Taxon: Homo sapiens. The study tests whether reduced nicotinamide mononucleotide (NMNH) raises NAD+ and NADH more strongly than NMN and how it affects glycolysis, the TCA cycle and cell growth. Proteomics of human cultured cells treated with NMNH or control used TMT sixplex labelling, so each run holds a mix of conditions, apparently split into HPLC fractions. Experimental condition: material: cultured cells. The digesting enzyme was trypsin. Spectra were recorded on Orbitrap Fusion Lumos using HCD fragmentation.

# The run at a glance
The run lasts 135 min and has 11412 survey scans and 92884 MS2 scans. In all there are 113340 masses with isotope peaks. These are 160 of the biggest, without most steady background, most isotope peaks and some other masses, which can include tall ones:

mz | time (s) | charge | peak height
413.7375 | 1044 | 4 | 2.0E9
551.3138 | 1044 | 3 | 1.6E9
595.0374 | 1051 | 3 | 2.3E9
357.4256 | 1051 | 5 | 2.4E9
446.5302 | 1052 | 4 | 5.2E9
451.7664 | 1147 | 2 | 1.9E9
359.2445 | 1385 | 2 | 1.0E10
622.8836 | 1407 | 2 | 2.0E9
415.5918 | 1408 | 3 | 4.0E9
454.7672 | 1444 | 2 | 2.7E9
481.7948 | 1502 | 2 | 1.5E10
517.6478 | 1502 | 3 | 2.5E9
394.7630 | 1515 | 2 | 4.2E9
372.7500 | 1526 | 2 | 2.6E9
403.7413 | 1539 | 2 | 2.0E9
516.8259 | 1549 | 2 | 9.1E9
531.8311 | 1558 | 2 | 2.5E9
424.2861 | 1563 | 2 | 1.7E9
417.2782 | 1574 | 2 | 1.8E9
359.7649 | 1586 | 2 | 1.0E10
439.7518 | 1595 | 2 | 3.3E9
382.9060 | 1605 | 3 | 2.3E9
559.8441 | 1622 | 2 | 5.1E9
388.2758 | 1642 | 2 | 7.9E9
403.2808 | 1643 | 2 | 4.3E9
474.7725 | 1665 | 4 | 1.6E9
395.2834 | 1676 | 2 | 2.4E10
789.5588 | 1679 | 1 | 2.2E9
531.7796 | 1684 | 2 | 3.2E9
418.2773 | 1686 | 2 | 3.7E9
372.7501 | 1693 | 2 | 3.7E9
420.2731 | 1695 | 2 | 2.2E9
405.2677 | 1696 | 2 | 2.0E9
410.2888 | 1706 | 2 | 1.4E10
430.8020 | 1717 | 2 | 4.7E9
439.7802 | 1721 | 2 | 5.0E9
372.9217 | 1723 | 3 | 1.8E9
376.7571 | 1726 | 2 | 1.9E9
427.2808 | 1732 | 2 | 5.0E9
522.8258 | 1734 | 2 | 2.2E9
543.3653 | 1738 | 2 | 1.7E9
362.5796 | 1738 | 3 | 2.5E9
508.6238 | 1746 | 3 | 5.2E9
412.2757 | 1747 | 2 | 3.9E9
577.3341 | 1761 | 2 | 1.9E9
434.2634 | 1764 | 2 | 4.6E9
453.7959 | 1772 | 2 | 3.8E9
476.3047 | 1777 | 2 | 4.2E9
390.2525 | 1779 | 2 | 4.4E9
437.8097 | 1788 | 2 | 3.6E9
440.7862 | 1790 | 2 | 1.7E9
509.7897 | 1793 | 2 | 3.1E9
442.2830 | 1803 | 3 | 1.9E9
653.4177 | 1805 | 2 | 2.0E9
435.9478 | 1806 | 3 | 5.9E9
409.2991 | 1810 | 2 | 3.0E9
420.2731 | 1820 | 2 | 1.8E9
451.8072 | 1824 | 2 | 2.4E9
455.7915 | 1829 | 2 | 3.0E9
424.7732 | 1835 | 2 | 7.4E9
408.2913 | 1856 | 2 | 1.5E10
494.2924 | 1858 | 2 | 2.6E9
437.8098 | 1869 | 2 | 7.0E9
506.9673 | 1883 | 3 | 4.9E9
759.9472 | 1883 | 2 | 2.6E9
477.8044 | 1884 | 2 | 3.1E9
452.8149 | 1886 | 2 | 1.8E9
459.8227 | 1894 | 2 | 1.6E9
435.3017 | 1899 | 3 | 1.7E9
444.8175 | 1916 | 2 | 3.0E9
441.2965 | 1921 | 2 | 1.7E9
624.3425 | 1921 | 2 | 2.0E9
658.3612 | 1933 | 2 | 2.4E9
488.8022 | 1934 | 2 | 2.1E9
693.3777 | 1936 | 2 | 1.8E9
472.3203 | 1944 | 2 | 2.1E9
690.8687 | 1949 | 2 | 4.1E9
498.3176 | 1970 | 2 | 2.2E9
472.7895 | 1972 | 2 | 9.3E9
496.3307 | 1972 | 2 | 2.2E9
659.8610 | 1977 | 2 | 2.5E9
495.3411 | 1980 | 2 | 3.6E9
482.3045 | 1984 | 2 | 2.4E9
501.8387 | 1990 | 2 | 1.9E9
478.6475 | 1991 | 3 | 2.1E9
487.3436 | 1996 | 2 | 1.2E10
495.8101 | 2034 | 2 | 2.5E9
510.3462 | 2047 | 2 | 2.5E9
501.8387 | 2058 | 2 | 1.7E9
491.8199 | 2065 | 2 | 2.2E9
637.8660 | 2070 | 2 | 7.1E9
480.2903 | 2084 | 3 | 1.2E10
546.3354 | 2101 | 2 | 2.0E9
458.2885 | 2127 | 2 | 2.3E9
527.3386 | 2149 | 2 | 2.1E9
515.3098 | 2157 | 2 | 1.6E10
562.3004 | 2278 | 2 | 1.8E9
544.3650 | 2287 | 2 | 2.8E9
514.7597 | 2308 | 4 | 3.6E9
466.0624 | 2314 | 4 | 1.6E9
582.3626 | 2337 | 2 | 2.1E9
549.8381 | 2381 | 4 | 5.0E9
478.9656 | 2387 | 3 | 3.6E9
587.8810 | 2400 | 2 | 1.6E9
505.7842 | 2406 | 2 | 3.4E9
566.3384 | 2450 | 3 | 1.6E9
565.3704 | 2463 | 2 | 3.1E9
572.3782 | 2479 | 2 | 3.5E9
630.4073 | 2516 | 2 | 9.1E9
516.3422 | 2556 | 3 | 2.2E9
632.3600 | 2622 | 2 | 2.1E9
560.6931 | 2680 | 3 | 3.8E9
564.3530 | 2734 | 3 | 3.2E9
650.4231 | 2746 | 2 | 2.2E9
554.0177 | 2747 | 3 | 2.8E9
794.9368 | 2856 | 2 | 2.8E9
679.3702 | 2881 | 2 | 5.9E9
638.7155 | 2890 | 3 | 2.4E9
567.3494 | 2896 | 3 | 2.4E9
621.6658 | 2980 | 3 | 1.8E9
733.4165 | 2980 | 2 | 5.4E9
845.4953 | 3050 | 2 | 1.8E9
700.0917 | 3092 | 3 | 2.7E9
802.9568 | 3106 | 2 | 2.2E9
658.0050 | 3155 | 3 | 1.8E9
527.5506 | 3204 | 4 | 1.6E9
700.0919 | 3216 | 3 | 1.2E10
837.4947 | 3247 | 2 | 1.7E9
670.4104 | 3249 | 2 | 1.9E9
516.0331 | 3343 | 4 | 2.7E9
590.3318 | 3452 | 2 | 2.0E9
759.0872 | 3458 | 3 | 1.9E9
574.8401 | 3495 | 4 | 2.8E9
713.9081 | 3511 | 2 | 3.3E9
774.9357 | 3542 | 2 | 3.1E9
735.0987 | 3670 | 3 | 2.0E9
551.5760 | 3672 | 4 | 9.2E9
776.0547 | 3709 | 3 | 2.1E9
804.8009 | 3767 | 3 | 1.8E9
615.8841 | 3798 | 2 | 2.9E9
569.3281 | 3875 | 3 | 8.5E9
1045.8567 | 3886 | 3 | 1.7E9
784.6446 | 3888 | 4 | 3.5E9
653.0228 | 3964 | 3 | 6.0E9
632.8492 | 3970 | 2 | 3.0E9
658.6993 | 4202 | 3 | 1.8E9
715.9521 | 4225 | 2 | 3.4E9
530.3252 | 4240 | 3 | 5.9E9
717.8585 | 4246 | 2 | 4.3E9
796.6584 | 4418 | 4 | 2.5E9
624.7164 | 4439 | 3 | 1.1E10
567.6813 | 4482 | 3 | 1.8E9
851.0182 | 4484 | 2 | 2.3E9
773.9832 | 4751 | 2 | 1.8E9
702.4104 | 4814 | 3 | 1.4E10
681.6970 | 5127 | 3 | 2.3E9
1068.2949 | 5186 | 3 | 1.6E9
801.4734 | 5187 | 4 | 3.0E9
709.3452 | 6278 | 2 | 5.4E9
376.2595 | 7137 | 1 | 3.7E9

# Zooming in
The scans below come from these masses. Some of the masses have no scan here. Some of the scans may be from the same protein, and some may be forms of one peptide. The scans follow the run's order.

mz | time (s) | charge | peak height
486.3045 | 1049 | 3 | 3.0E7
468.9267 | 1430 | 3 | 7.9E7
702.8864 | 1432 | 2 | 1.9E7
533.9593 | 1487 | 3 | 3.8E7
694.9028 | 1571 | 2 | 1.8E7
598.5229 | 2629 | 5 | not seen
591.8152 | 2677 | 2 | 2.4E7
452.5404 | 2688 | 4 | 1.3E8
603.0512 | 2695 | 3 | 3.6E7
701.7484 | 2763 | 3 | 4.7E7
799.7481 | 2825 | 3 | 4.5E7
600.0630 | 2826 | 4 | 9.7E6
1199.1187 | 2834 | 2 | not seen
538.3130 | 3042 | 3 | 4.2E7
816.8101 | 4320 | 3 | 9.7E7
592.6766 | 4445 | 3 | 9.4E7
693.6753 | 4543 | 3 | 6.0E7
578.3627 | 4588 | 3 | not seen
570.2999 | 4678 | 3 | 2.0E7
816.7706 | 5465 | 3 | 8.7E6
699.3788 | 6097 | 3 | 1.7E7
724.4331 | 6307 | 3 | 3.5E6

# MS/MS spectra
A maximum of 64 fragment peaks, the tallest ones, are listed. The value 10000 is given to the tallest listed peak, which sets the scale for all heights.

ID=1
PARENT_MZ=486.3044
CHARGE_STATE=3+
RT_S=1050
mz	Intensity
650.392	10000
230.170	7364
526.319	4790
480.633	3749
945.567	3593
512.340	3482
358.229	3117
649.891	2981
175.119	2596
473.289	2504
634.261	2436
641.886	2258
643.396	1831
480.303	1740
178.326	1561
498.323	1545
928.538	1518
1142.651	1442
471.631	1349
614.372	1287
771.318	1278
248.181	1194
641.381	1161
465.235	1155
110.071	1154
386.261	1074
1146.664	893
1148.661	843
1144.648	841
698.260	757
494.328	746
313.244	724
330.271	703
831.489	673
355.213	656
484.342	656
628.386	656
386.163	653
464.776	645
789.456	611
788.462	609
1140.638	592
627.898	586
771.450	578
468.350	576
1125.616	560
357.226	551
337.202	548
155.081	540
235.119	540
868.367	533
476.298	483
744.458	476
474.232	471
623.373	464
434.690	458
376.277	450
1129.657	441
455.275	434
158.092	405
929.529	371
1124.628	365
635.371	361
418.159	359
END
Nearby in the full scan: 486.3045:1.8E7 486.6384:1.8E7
ID: GPK[TMT6plex]PSTQK[TMT6plex]R, 0.35
From: SWI/SNF-related matrix-associated actin-dependent regulator of chromatin subfamily A member 5 (SMARCA5, O60264), if the peptide is right
Fragment ions: 175.119: y1; 945.567: y6; 473.289: y6^2+; 155.081: b2; 512.340: b3; 158.092: y1-NH3; 744.458: y4-NH3; 831.489: y5-NH3; 928.538: y6-NH3; 464.776: y6-NH3^2+; 494.328: b3-H2O; 484.342: a3; 480.303: parent-H2O^3+; 480.633: parent-NH3^3+; 643.396: int. K[TMT6plex]PST; 230.170: whole tag

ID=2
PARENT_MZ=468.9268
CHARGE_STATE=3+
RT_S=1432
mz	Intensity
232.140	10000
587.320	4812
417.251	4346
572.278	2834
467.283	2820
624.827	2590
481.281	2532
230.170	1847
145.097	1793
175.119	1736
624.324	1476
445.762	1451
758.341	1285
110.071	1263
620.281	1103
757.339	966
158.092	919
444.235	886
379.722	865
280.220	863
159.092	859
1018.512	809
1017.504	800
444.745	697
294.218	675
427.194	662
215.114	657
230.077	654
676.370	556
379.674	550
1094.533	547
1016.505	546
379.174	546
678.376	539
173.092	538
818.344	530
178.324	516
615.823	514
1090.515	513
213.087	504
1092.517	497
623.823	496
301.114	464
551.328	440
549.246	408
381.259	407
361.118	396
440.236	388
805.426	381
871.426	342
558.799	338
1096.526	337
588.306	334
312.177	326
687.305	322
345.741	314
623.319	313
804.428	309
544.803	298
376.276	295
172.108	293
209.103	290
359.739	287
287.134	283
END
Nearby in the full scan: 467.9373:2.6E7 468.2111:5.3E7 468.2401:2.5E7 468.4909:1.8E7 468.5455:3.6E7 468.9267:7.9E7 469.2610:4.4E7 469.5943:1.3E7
ID: [TMT6plex]-K[TMT6plex]MDGAPDGR, 0.99
From: SWI/SNF-related matrix-associated actin-dependent regulator of chromatin subfamily A member 5 (SMARCA5, O60264)
Fragment ions: 175.119: y1; 232.140: y2; 572.278: y6; 687.305: y7; 818.344: y8; 294.218: b1^2+; 359.739: b2^2+; 417.251: b3^2+; 445.762: b4^2+; 481.281: b5^2+; 587.320: b7^2+; 158.092: y1-NH3; 215.114: y2-NH3; 427.194: y4-NH3; 213.087: int. PD; 230.170: whole tag

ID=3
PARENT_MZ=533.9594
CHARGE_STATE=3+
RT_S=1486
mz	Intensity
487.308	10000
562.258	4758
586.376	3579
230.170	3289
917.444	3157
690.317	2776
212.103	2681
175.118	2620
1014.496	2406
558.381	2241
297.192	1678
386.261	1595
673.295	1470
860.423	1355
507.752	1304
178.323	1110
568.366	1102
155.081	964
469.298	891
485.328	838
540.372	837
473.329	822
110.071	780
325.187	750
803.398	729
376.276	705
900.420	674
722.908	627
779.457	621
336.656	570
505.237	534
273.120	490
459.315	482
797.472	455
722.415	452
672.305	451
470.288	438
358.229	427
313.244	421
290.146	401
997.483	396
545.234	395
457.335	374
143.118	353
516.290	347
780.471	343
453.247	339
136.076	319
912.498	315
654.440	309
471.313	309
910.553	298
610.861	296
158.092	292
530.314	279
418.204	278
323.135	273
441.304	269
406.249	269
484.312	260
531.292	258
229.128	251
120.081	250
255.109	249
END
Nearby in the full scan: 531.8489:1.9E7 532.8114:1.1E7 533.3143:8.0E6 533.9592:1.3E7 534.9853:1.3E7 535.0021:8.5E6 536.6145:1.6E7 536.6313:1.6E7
ID: EK[TMT6plex]VPGGLQGSQDR, 0.99
From: YLP motif-containing protein 1 (YLPM1, P49750)
Fragment ions: 175.118: y1; 290.146: y2; 418.204: y3; 505.237: y4; 562.258: y5; 690.317: y6; 803.398: y7; 860.423: y8; 917.444: y9; 1014.496: y10; 507.752: y10^2+; 487.308: b2; 586.376: b3; 797.472: b6; 910.553: b7; 158.092: y1-NH3; 273.120: y2-NH3; 545.234: y5-NH3; 672.305: y6-H2O; 673.295: y6-NH3; 336.656: y6-H2O^2+; 900.420: y9-NH3; 469.298: b2-H2O; 568.366: b3-H2O; 779.457: b6-H2O; 459.315: a2; 558.381: a3; 155.081: int. PG; 212.103: int. PGG; 325.187: int. PGGL; 453.247: int. PGGLQ; 457.335: int. K[TMT6plex]V; 230.170: whole tag

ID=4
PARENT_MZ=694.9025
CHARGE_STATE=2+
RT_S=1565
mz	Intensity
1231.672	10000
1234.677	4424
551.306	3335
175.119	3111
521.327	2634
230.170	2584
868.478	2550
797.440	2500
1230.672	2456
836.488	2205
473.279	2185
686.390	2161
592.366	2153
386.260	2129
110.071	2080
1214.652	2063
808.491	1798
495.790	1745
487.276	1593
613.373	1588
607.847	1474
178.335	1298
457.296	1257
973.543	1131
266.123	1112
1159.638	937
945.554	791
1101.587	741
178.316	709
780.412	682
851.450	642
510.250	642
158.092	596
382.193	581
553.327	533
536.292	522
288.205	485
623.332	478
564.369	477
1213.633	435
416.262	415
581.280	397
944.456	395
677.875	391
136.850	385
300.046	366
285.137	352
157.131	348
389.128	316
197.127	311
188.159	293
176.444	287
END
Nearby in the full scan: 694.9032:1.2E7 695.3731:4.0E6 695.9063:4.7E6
ID: YK[TMT6plex]APFHQLR, 0.99
From: SWI/SNF-related matrix-associated actin-dependent regulator of chromatin subfamily A member 5 (SMARCA5, O60264) (or a close relative)
Fragment ions: 175.119: y1; 288.205: y2; 416.262: y3; 553.327: y4; 797.440: y6; 868.478: y7; 613.373: y8^2+; 521.327: b2; 592.366: b3; 836.488: b5; 973.543: b6; 487.276: b6^2+; 551.306: b7^2+; 607.847: b8^2+; 158.092: y1-NH3; 536.292: y4-NH3; 780.412: y6-NH3; 851.450: y7-NH3; 564.369: a3; 808.491: a5; 945.554: a6; 686.390: parent-NH3^2+; 266.123: int. HQ; 623.332: int. PFHQL; 110.071: imm(H); 230.170: whole tag

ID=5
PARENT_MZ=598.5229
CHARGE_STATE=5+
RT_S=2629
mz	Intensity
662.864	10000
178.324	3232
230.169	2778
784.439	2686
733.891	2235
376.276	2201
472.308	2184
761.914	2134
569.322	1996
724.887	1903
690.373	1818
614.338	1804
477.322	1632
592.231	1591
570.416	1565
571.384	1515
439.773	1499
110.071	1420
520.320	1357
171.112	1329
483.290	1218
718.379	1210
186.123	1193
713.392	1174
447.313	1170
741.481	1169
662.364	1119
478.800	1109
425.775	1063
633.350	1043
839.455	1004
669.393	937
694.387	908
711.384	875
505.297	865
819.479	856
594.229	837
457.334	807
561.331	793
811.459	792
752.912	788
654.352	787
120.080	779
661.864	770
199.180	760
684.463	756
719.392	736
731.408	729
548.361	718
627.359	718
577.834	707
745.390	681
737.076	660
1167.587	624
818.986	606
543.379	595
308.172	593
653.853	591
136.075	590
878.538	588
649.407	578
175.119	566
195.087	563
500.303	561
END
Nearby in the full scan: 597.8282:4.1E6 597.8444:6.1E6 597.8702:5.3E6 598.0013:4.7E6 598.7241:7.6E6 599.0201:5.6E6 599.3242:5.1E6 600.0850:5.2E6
ID: K[TMT6plex]NVLGHMQQGGSPTPFDRNFATK[TMT6plex], 0.98
From: ATP-dependent 6-phosphofructokinase, muscle type (PFKM, P08237)
Fragment ions: 376.276: y1; 477.322: y2; 548.361: y3; 483.290: y6^2+; 614.338: y8^2+; 662.864: y9^2+; 713.392: y10^2+; 761.914: y11^2+; 472.308: b2; 684.463: b4; 741.481: b5; 878.538: b6; 439.773: b6^2+; 505.297: b7^2+; 569.322: b8^2+; 633.350: b9^2+; 661.864: b10^2+; 690.373: b11^2+; 733.891: b12^2+; 653.853: y9-H2O^2+; 654.352: y9-NH3^2+; 752.912: y11-H2O^2+; 724.887: b12-H2O^2+; 543.379: a3; 171.112: int. LG; 195.087: int. GH; 308.172: int. LGH; 110.071: imm(H); 120.080: imm(F); 230.169: whole tag; 662.364: b10^2+ isotope

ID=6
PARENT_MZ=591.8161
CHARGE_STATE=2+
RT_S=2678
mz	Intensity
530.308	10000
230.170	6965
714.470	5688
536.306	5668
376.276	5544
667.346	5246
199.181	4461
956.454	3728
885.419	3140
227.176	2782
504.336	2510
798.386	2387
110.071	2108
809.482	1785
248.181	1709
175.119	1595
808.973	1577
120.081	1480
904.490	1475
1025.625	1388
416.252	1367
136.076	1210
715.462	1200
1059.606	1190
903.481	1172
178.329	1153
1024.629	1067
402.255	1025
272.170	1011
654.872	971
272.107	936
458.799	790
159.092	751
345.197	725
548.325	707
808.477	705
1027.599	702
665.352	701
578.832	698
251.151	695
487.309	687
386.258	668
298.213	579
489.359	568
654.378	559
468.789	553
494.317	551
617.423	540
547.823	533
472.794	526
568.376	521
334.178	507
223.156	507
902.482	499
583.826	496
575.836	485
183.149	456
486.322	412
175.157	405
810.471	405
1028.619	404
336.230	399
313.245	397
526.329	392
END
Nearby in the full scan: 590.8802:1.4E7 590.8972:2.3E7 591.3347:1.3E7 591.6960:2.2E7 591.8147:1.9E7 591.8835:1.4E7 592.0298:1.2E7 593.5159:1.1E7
ID: no peptide assigned

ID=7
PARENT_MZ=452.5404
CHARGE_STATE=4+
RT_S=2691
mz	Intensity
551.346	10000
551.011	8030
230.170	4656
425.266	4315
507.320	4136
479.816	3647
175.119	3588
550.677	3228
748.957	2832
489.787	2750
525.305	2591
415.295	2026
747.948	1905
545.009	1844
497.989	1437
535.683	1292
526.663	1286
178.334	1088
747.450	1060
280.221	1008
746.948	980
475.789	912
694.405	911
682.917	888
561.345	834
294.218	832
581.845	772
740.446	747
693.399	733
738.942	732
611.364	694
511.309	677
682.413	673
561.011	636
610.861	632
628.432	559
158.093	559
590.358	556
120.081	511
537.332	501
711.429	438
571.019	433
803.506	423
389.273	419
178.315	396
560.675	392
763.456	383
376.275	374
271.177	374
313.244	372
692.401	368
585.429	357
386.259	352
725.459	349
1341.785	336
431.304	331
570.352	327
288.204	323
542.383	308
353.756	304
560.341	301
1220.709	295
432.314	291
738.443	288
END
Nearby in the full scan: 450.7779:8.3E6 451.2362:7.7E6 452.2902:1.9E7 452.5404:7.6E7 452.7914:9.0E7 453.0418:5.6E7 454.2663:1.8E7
ID: [TMT6plex]-K[TMT6plex]FDEALK[TMT6plex]LR, 0.99
From: ATP-dependent 6-phosphofructokinase, muscle type (PFKM, P08237)
Fragment ions: 175.119: y1; 288.204: y2; 415.295: y5^2+; 479.816: y6^2+; 537.332: y7^2+; 610.861: y8^2+; 294.218: b1^2+; 425.266: b3^2+; 489.787: b4^2+; 525.305: b5^2+; 581.845: b6^2+; 507.320: b7^3+; 545.009: b8^3+; 158.093: y1-NH3; 271.177: y2-NH3; 628.432: y3-NH3; 542.383: int. ALK[TMT6plex]; 120.081: imm(F); 230.170: whole tag; 611.364: y8^2+ isotope

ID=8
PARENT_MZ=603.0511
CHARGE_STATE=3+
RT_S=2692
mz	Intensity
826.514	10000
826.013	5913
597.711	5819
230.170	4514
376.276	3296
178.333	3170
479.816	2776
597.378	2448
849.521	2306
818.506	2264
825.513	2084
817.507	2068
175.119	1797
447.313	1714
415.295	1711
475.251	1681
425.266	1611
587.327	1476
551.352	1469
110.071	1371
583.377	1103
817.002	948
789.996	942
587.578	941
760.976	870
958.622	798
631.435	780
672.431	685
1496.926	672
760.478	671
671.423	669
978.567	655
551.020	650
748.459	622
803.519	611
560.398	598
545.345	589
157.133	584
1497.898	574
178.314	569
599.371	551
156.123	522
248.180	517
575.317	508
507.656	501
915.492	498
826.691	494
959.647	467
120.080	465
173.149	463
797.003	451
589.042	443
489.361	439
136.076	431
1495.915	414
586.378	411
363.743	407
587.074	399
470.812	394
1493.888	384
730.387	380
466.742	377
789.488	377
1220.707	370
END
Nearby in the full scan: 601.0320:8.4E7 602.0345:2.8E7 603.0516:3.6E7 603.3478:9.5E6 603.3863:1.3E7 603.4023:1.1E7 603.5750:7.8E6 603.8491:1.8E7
The same neutral mass as scan 7, at another charge and at about the same time. The peaks in common include that scan's b3^2+, y1, y5^2+ and y6^2+.
ID: [TMT6plex]-K[TMT6plex]FDEALK[TMT6plex]LR, 0.95
From: ATP-dependent 6-phosphofructokinase, muscle type (PFKM, P08237)
Fragment ions: 175.119: y1; 415.295: y5^2+; 958.622: y6; 479.816: y6^2+; 1220.707: y8; 849.521: b3; 425.266: b3^2+; 978.567: b4; 760.478: b7^2+; 470.812: y6-H2O^2+; 597.378: parent-NH3^3+; 120.080: imm(F); 230.170: whole tag; 760.976: b7^2+ isotope

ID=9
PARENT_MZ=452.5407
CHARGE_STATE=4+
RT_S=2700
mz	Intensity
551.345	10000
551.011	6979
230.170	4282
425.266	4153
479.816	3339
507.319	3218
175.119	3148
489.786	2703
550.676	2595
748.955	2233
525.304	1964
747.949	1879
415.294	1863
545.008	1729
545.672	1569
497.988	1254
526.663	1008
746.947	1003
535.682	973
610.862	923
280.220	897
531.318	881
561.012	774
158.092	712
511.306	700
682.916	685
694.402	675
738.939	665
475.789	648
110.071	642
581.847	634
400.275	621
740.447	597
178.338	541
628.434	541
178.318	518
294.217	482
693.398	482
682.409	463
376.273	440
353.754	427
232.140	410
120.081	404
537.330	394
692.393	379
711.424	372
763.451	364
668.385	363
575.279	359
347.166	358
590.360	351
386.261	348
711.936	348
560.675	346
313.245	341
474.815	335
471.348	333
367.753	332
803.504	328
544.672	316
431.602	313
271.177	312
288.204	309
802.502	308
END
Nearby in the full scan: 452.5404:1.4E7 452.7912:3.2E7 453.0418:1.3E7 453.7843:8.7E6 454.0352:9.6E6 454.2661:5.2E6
Same precursor as scan 7 and at about the same time. Shared peaks include that scan's b6^2+, b7^3+, y1, y2, y5^2+, y6^2+, y7^2+ and y8^2+.
ID: [TMT6plex]-K[TMT6plex]FDEALK[TMT6plex]LR, 0.99
From: ATP-dependent 6-phosphofructokinase, muscle type (PFKM, P08237)
Fragment ions: 175.119: y1; 288.204: y2; 415.294: y5^2+; 479.816: y6^2+; 537.330: y7^2+; 610.862: y8^2+; 294.217: b1^2+; 367.753: b2^2+; 425.266: b3^2+; 489.786: b4^2+; 525.304: b5^2+; 581.847: b6^2+; 507.319: b7^3+; 158.092: y1-NH3; 271.177: y2-NH3; 628.434: y3-NH3; 120.081: imm(F); 230.170: whole tag

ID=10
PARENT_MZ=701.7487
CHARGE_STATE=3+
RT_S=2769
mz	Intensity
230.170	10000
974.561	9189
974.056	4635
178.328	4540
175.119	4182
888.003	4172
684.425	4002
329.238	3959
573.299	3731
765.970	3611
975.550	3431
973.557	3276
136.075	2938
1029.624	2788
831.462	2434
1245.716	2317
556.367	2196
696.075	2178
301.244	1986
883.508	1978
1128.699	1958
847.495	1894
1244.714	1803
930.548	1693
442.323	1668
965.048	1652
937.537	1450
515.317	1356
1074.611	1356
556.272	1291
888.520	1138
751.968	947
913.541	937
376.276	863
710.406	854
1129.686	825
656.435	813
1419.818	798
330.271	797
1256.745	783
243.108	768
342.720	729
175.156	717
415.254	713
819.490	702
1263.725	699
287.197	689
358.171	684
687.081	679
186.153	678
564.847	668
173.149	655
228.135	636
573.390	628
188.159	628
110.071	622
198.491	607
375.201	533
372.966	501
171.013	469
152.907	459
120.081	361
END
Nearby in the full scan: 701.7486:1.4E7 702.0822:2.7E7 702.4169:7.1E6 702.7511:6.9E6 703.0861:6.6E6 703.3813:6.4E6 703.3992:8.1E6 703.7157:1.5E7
ID: [TMT6plex]-VINQYQVVK[TMT6plex]PTAER, 0.99
From: Ubiquitin carboxyl-terminal hydrolase 10 (USP10, Q14694)
Fragment ions: 175.119: y1; 375.201: y3; 573.299: y5; 930.548: y6; 1029.624: y7; 515.317: y7^2+; 1128.699: y8; 564.847: y8^2+; 1256.745: y9; 1419.818: y10; 710.406: y10^2+; 831.462: y12^2+; 888.003: y13^2+; 329.238: b1; 442.323: b2; 556.367: b3; 684.425: b4; 847.495: b5; 975.550: b6; 1074.611: b7; 765.970: b9^2+; 965.048: b13^2+; 358.171: y3-NH3; 556.272: y5-NH3; 913.541: y6-NH3; 301.244: a1; 819.490: a5; 696.075: parent-NH3^3+; 228.135: int. IN; 243.108: int. NQ; 136.075: imm(Y); 230.170: whole tag

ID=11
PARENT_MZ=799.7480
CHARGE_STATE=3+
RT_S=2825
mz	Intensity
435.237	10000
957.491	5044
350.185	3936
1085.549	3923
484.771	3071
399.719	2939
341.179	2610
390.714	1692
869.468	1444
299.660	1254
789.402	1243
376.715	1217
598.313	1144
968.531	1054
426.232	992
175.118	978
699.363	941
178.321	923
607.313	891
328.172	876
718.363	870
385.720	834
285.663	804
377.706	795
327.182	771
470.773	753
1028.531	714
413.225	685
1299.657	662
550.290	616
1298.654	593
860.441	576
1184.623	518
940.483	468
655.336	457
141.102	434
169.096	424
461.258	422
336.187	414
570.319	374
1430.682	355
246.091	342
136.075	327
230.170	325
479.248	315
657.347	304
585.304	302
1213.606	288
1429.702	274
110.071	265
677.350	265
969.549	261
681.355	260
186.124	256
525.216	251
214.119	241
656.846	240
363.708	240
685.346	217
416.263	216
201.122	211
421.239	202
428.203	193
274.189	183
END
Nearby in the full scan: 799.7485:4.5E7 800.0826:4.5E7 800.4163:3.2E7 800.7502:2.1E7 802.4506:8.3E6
ID: [TMT6plex]-SGSHTVAVMNVGAPAAGMNAAVR, 0.99
From: ATP-dependent 6-phosphofructokinase, muscle type (PFKM, P08237)
Fragment ions: 175.118: y1; 274.189: y2; 416.263: y4; 718.363: y7; 789.402: y8; 860.441: y9; 957.491: y10; 479.248: y10^2+; 1028.531: y11; 1085.549: y12; 1184.623: y13; 1298.654: y14; 1429.702: y15; 461.258: b3; 598.313: b4; 299.660: b4^2+; 699.363: b5; 350.185: b5^2+; 399.719: b6^2+; 869.468: b7; 435.237: b7^2+; 968.531: b8; 484.771: b8^2+; 550.290: b9^2+; 1213.606: b10; 607.313: b10^2+; 656.846: b11^2+; 681.355: b5-H2O; 341.179: b5-H2O^2+; 390.714: b6-H2O^2+; 426.232: b7-H2O^2+; 570.319: a4; 141.102: int. AP-CO; 169.096: int. AP; 186.124: int. NV-CO; 201.122: int. TV; 214.119: int. NV; 246.091: int. MN; 110.071: imm(H); 230.170: whole tag; 657.347: b11^2+ isotope; 1299.657: y14 isotope

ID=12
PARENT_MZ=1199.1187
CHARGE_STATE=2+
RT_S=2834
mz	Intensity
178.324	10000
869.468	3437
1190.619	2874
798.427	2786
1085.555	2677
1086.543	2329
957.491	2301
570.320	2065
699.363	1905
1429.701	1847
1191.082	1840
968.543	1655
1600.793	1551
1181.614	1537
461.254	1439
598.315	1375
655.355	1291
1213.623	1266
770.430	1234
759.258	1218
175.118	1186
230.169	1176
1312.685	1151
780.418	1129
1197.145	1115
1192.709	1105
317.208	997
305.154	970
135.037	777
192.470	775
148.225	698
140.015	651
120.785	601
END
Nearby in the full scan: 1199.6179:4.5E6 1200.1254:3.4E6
Same neutral mass as scan 11, in a different charge state and at about the same time. The peaks in common include that scan's b5, b7, b8, b10, y1, y10, y12 and y15.
ID: [TMT6plex]-SGSHTVAVMNVGAPAAGMNAAVR, 0.99
From: ATP-dependent 6-phosphofructokinase, muscle type (PFKM, P08237)
Fragment ions: 175.118: y1; 957.491: y10; 1085.555: y12; 1429.701: y15; 317.208: b1; 461.254: b3; 598.315: b4; 699.363: b5; 798.427: b6; 869.468: b7; 968.543: b8; 1213.623: b10; 1312.685: b11; 780.418: b6-H2O; 570.320: a4; 1190.619: parent-NH3^2+; 230.169: whole tag

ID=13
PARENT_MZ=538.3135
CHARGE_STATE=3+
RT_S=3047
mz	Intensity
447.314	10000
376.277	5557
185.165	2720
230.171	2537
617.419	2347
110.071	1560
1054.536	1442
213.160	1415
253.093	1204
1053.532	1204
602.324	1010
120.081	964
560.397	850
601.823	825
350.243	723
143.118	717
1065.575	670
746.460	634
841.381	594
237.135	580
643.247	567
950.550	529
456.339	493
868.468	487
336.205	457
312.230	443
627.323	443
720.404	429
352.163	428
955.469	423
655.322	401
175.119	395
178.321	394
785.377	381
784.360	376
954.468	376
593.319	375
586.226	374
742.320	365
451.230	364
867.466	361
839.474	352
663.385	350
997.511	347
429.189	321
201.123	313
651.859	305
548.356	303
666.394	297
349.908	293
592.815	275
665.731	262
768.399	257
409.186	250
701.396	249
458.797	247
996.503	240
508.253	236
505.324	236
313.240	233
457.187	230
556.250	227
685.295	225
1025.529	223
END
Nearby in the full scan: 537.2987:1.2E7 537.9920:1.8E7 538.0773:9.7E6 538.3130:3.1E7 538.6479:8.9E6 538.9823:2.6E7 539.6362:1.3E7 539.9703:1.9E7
ID: VLVVHDGFEGLAK[TMT6plex], 0.99
From: ATP-dependent 6-phosphofructokinase, muscle type (PFKM, P08237)
Fragment ions: 376.277: y1; 447.314: y2; 560.397: y3; 617.419: y4; 746.460: y5; 950.550: y7; 1065.575: y8; 601.823: y9^2+; 213.160: b2; 312.230: b3; 548.356: b5; 663.385: b6; 720.404: b7; 867.466: b8; 1053.532: b10; 592.815: y9-H2O^2+; 185.165: a2; 839.474: a8; 237.135: int. VH; 253.093: int. HD; 336.205: int. VVH; 352.163: int. VHD; 409.186: int. VHDG; 451.230: int. VVHD; 457.187: int. HDGF; 110.071: imm(H); 120.081: imm(F); 230.171: whole tag; 593.319: y9-H2O^2+ isotope; 602.324: y9^2+ isotope; 1054.536: b10 isotope

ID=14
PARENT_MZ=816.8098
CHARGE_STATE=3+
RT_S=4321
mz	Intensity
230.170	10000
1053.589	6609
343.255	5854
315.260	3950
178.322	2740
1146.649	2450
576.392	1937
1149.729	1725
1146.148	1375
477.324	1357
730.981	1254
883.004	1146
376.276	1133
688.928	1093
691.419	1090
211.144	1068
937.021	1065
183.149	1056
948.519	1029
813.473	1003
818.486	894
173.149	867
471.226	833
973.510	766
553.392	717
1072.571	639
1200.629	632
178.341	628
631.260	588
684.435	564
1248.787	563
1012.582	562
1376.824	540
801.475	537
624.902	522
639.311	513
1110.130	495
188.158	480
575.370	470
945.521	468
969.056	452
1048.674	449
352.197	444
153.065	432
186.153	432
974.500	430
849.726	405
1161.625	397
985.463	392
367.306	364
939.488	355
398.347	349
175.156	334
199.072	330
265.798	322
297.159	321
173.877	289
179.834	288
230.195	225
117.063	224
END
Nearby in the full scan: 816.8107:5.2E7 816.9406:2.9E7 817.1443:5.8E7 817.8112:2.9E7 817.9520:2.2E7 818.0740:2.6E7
ID: [TMT6plex]-LPLMEC[Carbamidomethyl]VQVTK[TMT6plex]DVTK[TMT6plex], 0.99
From: ATP-dependent 6-phosphofructokinase, muscle type (PFKM, P08237)
Fragment ions: 376.276: y1; 477.324: y2; 576.392: y3; 691.419: y4; 1048.674: y5; 1149.729: y6; 575.370: y6^2+; 1248.787: y7; 624.902: y7^2+; 688.928: y8^2+; 818.486: y10^2+; 883.004: y11^2+; 948.519: y12^2+; 1053.589: y14^2+; 343.255: b1; 553.392: b3; 684.435: b4; 813.473: b5; 973.510: b6; 1072.571: b7; 1200.629: b8; 937.021: b12^2+; 315.260: a1; 183.149: int. PL-CO; 211.144: int. PL; 471.226: int. PLME; 631.260: int. PLMEC[Carbamidomethyl]; 230.170: whole tag

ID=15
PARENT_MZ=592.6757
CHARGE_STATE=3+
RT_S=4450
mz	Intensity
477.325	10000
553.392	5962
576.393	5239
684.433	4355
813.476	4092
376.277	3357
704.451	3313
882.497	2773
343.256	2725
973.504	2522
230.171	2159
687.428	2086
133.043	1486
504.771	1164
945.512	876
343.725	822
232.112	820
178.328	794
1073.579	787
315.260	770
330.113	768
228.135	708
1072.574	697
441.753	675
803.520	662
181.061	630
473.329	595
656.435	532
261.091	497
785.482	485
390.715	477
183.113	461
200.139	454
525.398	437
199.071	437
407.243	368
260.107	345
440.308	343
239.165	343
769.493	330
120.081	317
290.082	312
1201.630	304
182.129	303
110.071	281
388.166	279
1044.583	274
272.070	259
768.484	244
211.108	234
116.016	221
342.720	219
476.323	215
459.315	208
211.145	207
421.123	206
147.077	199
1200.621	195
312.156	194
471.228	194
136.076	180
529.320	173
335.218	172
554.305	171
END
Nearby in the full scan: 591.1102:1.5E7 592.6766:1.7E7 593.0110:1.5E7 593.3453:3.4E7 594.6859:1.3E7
Against scan 14, this peptide measures about 672.40 Da lighter. Recurring here: that scan's b3, b4, b5, b6, b7, y1, y2 and y3. Shifted by that mass, divided by the ion's charge: scan 14's y6^2+ to 239.165 (y2^2+ here).
ID: [TMT6plex]-LPLMEC[Carbamidomethyl]VQVTK[TMT6plex], 0.99
From: ATP-dependent 6-phosphofructokinase, muscle type (PFKM, P08237)
Fragment ions: 376.277: y1; 477.325: y2; 239.165: y2^2+; 576.393: y3; 704.451: y4; 803.520: y5; 343.256: b1; 440.308: b2; 553.392: b3; 684.433: b4; 813.476: b5; 973.504: b6; 1072.574: b7; 459.315: y2-H2O; 687.428: y4-NH3; 343.725: y4-H2O^2+; 315.260: a1; 525.398: a3; 656.435: a4; 785.482: a5; 945.512: a6; 1044.583: a7; 200.139: int. VQ-CO; 211.145: int. PL; 228.135: int. VQ; 232.112: int. C[Carbamidomethyl]V-CO; 260.107: int. C[Carbamidomethyl]V; 261.091: int. ME; 272.070: int. EC[Carbamidomethyl]-H2O; 290.082: int. EC[Carbamidomethyl]; 388.166: int. C[Carbamidomethyl]VQ; 421.123: int. MEC[Carbamidomethyl]; 471.228: int. PLME; 133.043: imm(C(cam)); 230.171: whole tag; 1073.579: b7 isotope

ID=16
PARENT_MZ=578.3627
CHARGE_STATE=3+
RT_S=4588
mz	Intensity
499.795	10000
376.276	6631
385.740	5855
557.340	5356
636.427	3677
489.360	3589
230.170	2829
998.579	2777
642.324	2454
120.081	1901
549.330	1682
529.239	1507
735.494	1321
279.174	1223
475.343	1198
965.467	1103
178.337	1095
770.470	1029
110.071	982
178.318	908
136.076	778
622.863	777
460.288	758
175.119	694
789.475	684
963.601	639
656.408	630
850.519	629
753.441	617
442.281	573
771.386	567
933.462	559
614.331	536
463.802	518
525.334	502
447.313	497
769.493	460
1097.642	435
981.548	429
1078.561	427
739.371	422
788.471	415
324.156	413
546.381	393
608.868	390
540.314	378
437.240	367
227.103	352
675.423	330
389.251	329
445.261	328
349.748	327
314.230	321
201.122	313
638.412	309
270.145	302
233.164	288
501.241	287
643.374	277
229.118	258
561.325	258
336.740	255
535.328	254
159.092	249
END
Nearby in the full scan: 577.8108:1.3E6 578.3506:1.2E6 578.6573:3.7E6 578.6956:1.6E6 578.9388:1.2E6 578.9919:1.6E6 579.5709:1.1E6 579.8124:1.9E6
ID: [TMT6plex]-RGVIDLDVFLK[TMT6plex], 0.99
From: Tumor susceptibility gene 101 protein (TSG101, Q99816)
Fragment ions: 376.276: y1; 489.360: y2; 636.427: y3; 735.494: y4; 850.519: y5; 963.601: y6; 770.470: b5; 385.740: b5^2+; 442.281: b6^2+; 998.579: b7; 499.795: b7^2+; 1097.642: b8; 549.330: b8^2+; 622.863: b9^2+; 525.334: b3-NH3; 638.412: b4-NH3; 753.441: b5-NH3; 981.548: b7-NH3; 201.122: int. ID-CO; 229.118: int. ID; 120.081: imm(F); 230.170: whole tag

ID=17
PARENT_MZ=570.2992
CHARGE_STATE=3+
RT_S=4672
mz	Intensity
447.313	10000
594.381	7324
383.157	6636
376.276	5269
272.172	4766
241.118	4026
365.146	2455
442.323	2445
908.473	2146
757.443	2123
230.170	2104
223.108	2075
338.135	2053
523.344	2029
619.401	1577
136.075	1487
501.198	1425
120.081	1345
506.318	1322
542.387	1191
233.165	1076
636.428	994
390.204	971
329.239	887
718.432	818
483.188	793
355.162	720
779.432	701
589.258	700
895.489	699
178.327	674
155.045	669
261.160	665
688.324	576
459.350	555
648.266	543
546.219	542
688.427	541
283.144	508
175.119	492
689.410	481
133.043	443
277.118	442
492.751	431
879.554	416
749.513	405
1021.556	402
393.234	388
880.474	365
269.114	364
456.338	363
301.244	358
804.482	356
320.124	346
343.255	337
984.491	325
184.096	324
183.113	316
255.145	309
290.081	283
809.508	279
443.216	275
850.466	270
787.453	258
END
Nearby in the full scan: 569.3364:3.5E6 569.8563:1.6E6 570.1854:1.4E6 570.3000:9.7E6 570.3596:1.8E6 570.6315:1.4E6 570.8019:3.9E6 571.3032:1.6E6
ID: [TMT6plex]-YLLC[Carbamidomethyl]ELVSDDPR, 0.99
From: Ribonuclease P/MRP protein subunit POP5 (POP5, Q969H6)
Fragment ions: 175.119: y1; 272.172: y2; 589.258: y5; 688.324: y6; 393.234: b1; 506.318: b2; 619.401: b3; 779.432: b4; 908.473: b5; 1021.556: b6; 255.145: y2-NH3; 880.474: a5; 133.043: imm(C(cam)); 136.075: imm(Y); 230.170: whole tag

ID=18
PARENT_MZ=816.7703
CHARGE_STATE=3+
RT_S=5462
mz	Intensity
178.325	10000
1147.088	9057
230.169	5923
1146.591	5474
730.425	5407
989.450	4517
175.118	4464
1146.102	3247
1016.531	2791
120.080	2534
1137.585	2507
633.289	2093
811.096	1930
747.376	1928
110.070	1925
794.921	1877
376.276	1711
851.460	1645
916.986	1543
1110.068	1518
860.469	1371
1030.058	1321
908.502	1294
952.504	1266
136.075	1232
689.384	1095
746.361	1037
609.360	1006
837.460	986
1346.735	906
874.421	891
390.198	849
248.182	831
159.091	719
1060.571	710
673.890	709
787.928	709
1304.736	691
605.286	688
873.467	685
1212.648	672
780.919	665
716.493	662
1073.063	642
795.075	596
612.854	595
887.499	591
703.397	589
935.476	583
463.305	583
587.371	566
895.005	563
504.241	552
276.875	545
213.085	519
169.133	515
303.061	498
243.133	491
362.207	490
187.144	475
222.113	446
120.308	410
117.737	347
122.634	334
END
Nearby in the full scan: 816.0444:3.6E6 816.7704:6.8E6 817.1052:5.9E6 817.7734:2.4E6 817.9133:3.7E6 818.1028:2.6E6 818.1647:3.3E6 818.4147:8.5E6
ID: [TMT6plex]-C[Carbamidomethyl]NELQDIEK[TMT6plex]IMAQIER, 0.99
From: SWI/SNF-related matrix-associated actin-dependent regulator of chromatin subfamily A member 5 (SMARCA5, O60264) (or a close relative)
Fragment ions: 175.118: y1; 747.376: y6; 860.469: y7; 609.360: y8^2+; 1346.735: y9; 673.890: y9^2+; 730.425: y10^2+; 787.928: y11^2+; 908.502: y13^2+; 1030.058: y15^2+; 390.198: b1; 504.241: b2; 633.289: b3; 746.361: b4; 874.421: b5; 989.450: b6; 794.921: b9^2+; 851.460: b10^2+; 916.986: b11^2+; 952.504: b12^2+; 1016.531: b13^2+; 1073.063: b14^2+; 1137.585: b15^2+; 362.207: a1; 605.286: a3; 811.096: parent-NH3^3+; 243.133: int. EL; 230.169: whole tag

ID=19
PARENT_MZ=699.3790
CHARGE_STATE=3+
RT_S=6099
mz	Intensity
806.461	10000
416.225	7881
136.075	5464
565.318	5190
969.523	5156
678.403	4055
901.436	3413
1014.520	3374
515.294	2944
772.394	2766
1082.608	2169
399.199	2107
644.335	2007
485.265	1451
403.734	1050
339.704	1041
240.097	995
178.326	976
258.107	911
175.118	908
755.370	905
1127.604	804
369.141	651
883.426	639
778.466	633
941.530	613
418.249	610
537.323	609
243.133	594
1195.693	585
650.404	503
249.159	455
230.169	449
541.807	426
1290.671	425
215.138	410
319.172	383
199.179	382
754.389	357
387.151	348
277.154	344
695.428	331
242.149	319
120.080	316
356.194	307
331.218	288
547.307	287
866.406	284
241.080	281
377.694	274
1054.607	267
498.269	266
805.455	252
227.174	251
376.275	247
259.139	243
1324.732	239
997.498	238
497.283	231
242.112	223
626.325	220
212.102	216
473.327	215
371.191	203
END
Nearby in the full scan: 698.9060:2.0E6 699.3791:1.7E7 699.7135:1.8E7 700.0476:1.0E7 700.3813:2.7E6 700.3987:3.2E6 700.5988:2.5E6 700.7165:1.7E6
ID: [TMT6plex]-TSFIQYLLEQEVPGSR, 0.99
From: EH domain-containing protein 2 (EHD2, Q9NZN4)
Fragment ions: 175.118: y1; 319.172: y3; 416.225: y4; 515.294: y5; 644.335: y6; 772.394: y7; 901.436: y8; 1014.520: y9; 1127.604: y10; 1290.671: y11; 331.218: b1; 418.249: b2; 565.318: b3; 678.403: b4; 806.461: b5; 969.523: b6; 1082.608: b7; 1195.693: b8; 1324.732: b9; 399.199: y4-NH3; 497.283: y5-H2O; 498.269: y5-NH3; 626.325: y6-H2O; 754.389: y7-H2O; 755.370: y7-NH3; 377.694: y7-H2O^2+; 883.426: y8-H2O; 997.498: y9-NH3; 547.307: b3-H2O; 537.323: a3; 650.404: a4; 778.466: a5; 941.530: a6; 1054.607: a7; 199.179: int. LL-CO; 215.138: int. LE-CO; 227.174: int. LL; 240.097: int. EQ-H2O; 242.112: int. PGS; 242.149: int. IQ; 243.133: int. LE; 249.159: int. YL-CO; 258.107: int. EQ; 277.154: int. YL; 369.141: int. EQE-H2O; 371.191: int. LEQ; 387.151: int. EQE; 120.080: imm(F); 136.075: imm(Y); 230.169: whole tag

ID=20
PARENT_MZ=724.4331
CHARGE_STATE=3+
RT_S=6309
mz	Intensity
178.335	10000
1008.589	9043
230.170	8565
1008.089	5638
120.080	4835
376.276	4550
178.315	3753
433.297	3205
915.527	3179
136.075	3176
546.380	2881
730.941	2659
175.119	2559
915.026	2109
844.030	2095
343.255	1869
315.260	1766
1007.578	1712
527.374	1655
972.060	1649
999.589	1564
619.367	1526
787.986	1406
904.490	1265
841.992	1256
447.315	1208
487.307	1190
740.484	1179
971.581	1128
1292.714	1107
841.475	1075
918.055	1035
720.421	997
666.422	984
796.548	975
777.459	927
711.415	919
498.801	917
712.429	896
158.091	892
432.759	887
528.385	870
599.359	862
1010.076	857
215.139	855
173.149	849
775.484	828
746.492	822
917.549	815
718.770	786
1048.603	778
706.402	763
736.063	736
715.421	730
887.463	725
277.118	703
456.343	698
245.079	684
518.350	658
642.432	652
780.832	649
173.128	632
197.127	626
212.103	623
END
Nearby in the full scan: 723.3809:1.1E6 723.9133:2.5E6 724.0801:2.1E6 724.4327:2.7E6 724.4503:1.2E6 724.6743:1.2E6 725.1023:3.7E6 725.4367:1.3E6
ID: [TMT6plex]-LFELLEK[TMT6plex]EILFYR, 0.99
From: SWI/SNF-related matrix-associated actin-dependent regulator of chromatin subfamily A member 5 (SMARCA5, O60264)
Fragment ions: 175.119: y1; 711.415: y5; 599.359: y7^2+; 720.421: y9^2+; 841.475: y11^2+; 915.026: y12^2+; 343.255: b1; 619.367: b3; 666.422: b7^2+; 730.941: b8^2+; 844.030: b10^2+; 917.549: b11^2+; 158.091: y1-NH3; 315.260: a1; 718.770: parent-NH3^3+; 120.080: imm(F); 136.075: imm(Y); 230.170: whole tag; 915.527: y12^2+ isotope; 918.055: b11^2+ isotope

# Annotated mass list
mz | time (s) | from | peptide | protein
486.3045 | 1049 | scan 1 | GPK[TMT6plex]PSTQK[TMT6plex]R (only a guess) | SMARCA5, if the peptide is right
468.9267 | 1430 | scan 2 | [TMT6plex]-K[TMT6plex]MDGAPDGR | SMARCA5
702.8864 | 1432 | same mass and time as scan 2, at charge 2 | [TMT6plex]-K[TMT6plex]MDGAPDGR | SMARCA5
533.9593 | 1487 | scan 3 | EK[TMT6plex]VPGGLQGSQDR | YLPM1
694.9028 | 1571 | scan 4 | YK[TMT6plex]APFHQLR | SMARCA5 (or a close relative)
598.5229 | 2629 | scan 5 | K[TMT6plex]NVLGHMQQGGSPTPFDRNFATK[TMT6plex] | PFKM
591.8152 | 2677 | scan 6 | no label | -
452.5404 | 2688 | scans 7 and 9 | [TMT6plex]-K[TMT6plex]FDEALK[TMT6plex]LR | PFKM
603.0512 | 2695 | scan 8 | [TMT6plex]-K[TMT6plex]FDEALK[TMT6plex]LR | PFKM
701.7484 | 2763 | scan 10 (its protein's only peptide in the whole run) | [TMT6plex]-VINQYQVVK[TMT6plex]PTAER | USP10 (rests on one peptide)
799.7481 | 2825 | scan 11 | [TMT6plex]-SGSHTVAVMNVGAPAAGMNAAVR | PFKM
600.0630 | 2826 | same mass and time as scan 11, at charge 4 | [TMT6plex]-SGSHTVAVMNVGAPAAGMNAAVR | PFKM
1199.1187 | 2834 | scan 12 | [TMT6plex]-SGSHTVAVMNVGAPAAGMNAAVR | PFKM
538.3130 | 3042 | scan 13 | VLVVHDGFEGLAK[TMT6plex] | PFKM
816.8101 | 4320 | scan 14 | [TMT6plex]-LPLMEC[Carbamidomethyl]VQVTK[TMT6plex]DVTK[TMT6plex] | PFKM
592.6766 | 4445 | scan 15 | [TMT6plex]-LPLMEC[Carbamidomethyl]VQVTK[TMT6plex] | PFKM
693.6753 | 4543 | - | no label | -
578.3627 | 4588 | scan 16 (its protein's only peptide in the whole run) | [TMT6plex]-RGVIDLDVFLK[TMT6plex] | TSG101 (rests on one peptide)
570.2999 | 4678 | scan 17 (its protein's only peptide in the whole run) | [TMT6plex]-YLLC[Carbamidomethyl]ELVSDDPR | POP5 (rests on one peptide)
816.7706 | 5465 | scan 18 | [TMT6plex]-C[Carbamidomethyl]NELQDIEK[TMT6plex]IMAQIER | SMARCA5 (or a close relative)
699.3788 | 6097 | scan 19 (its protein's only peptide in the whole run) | [TMT6plex]-TSFIQYLLEQEVPGSR | EHD2 (rests on one peptide)
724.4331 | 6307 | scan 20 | [TMT6plex]-LFELLEK[TMT6plex]EILFYR | SMARCA5

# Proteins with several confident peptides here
- Scans 2, 4, 18 and 20: 4 peptides of SWI/SNF-related matrix-associated actin-dependent regulator of chromatin subfamily A member 5 (SMARCA5, O60264). These scans cover residues 781-793, 891-906, 928-936 and 1036-1044 of its 1052 residues. 2 of the peptides could also come from a close relative. Scan 1 may belong here too.
- Scans 5, 7, 8, 9, 11, 12, 13, 14 and 15: 6 peptides of ATP-dependent 6-phosphofructokinase, muscle type (PFKM, P08237). These scans cover residues 346-360, 366-374, 398-420, 433-445 and 656-678 of its 780 residues.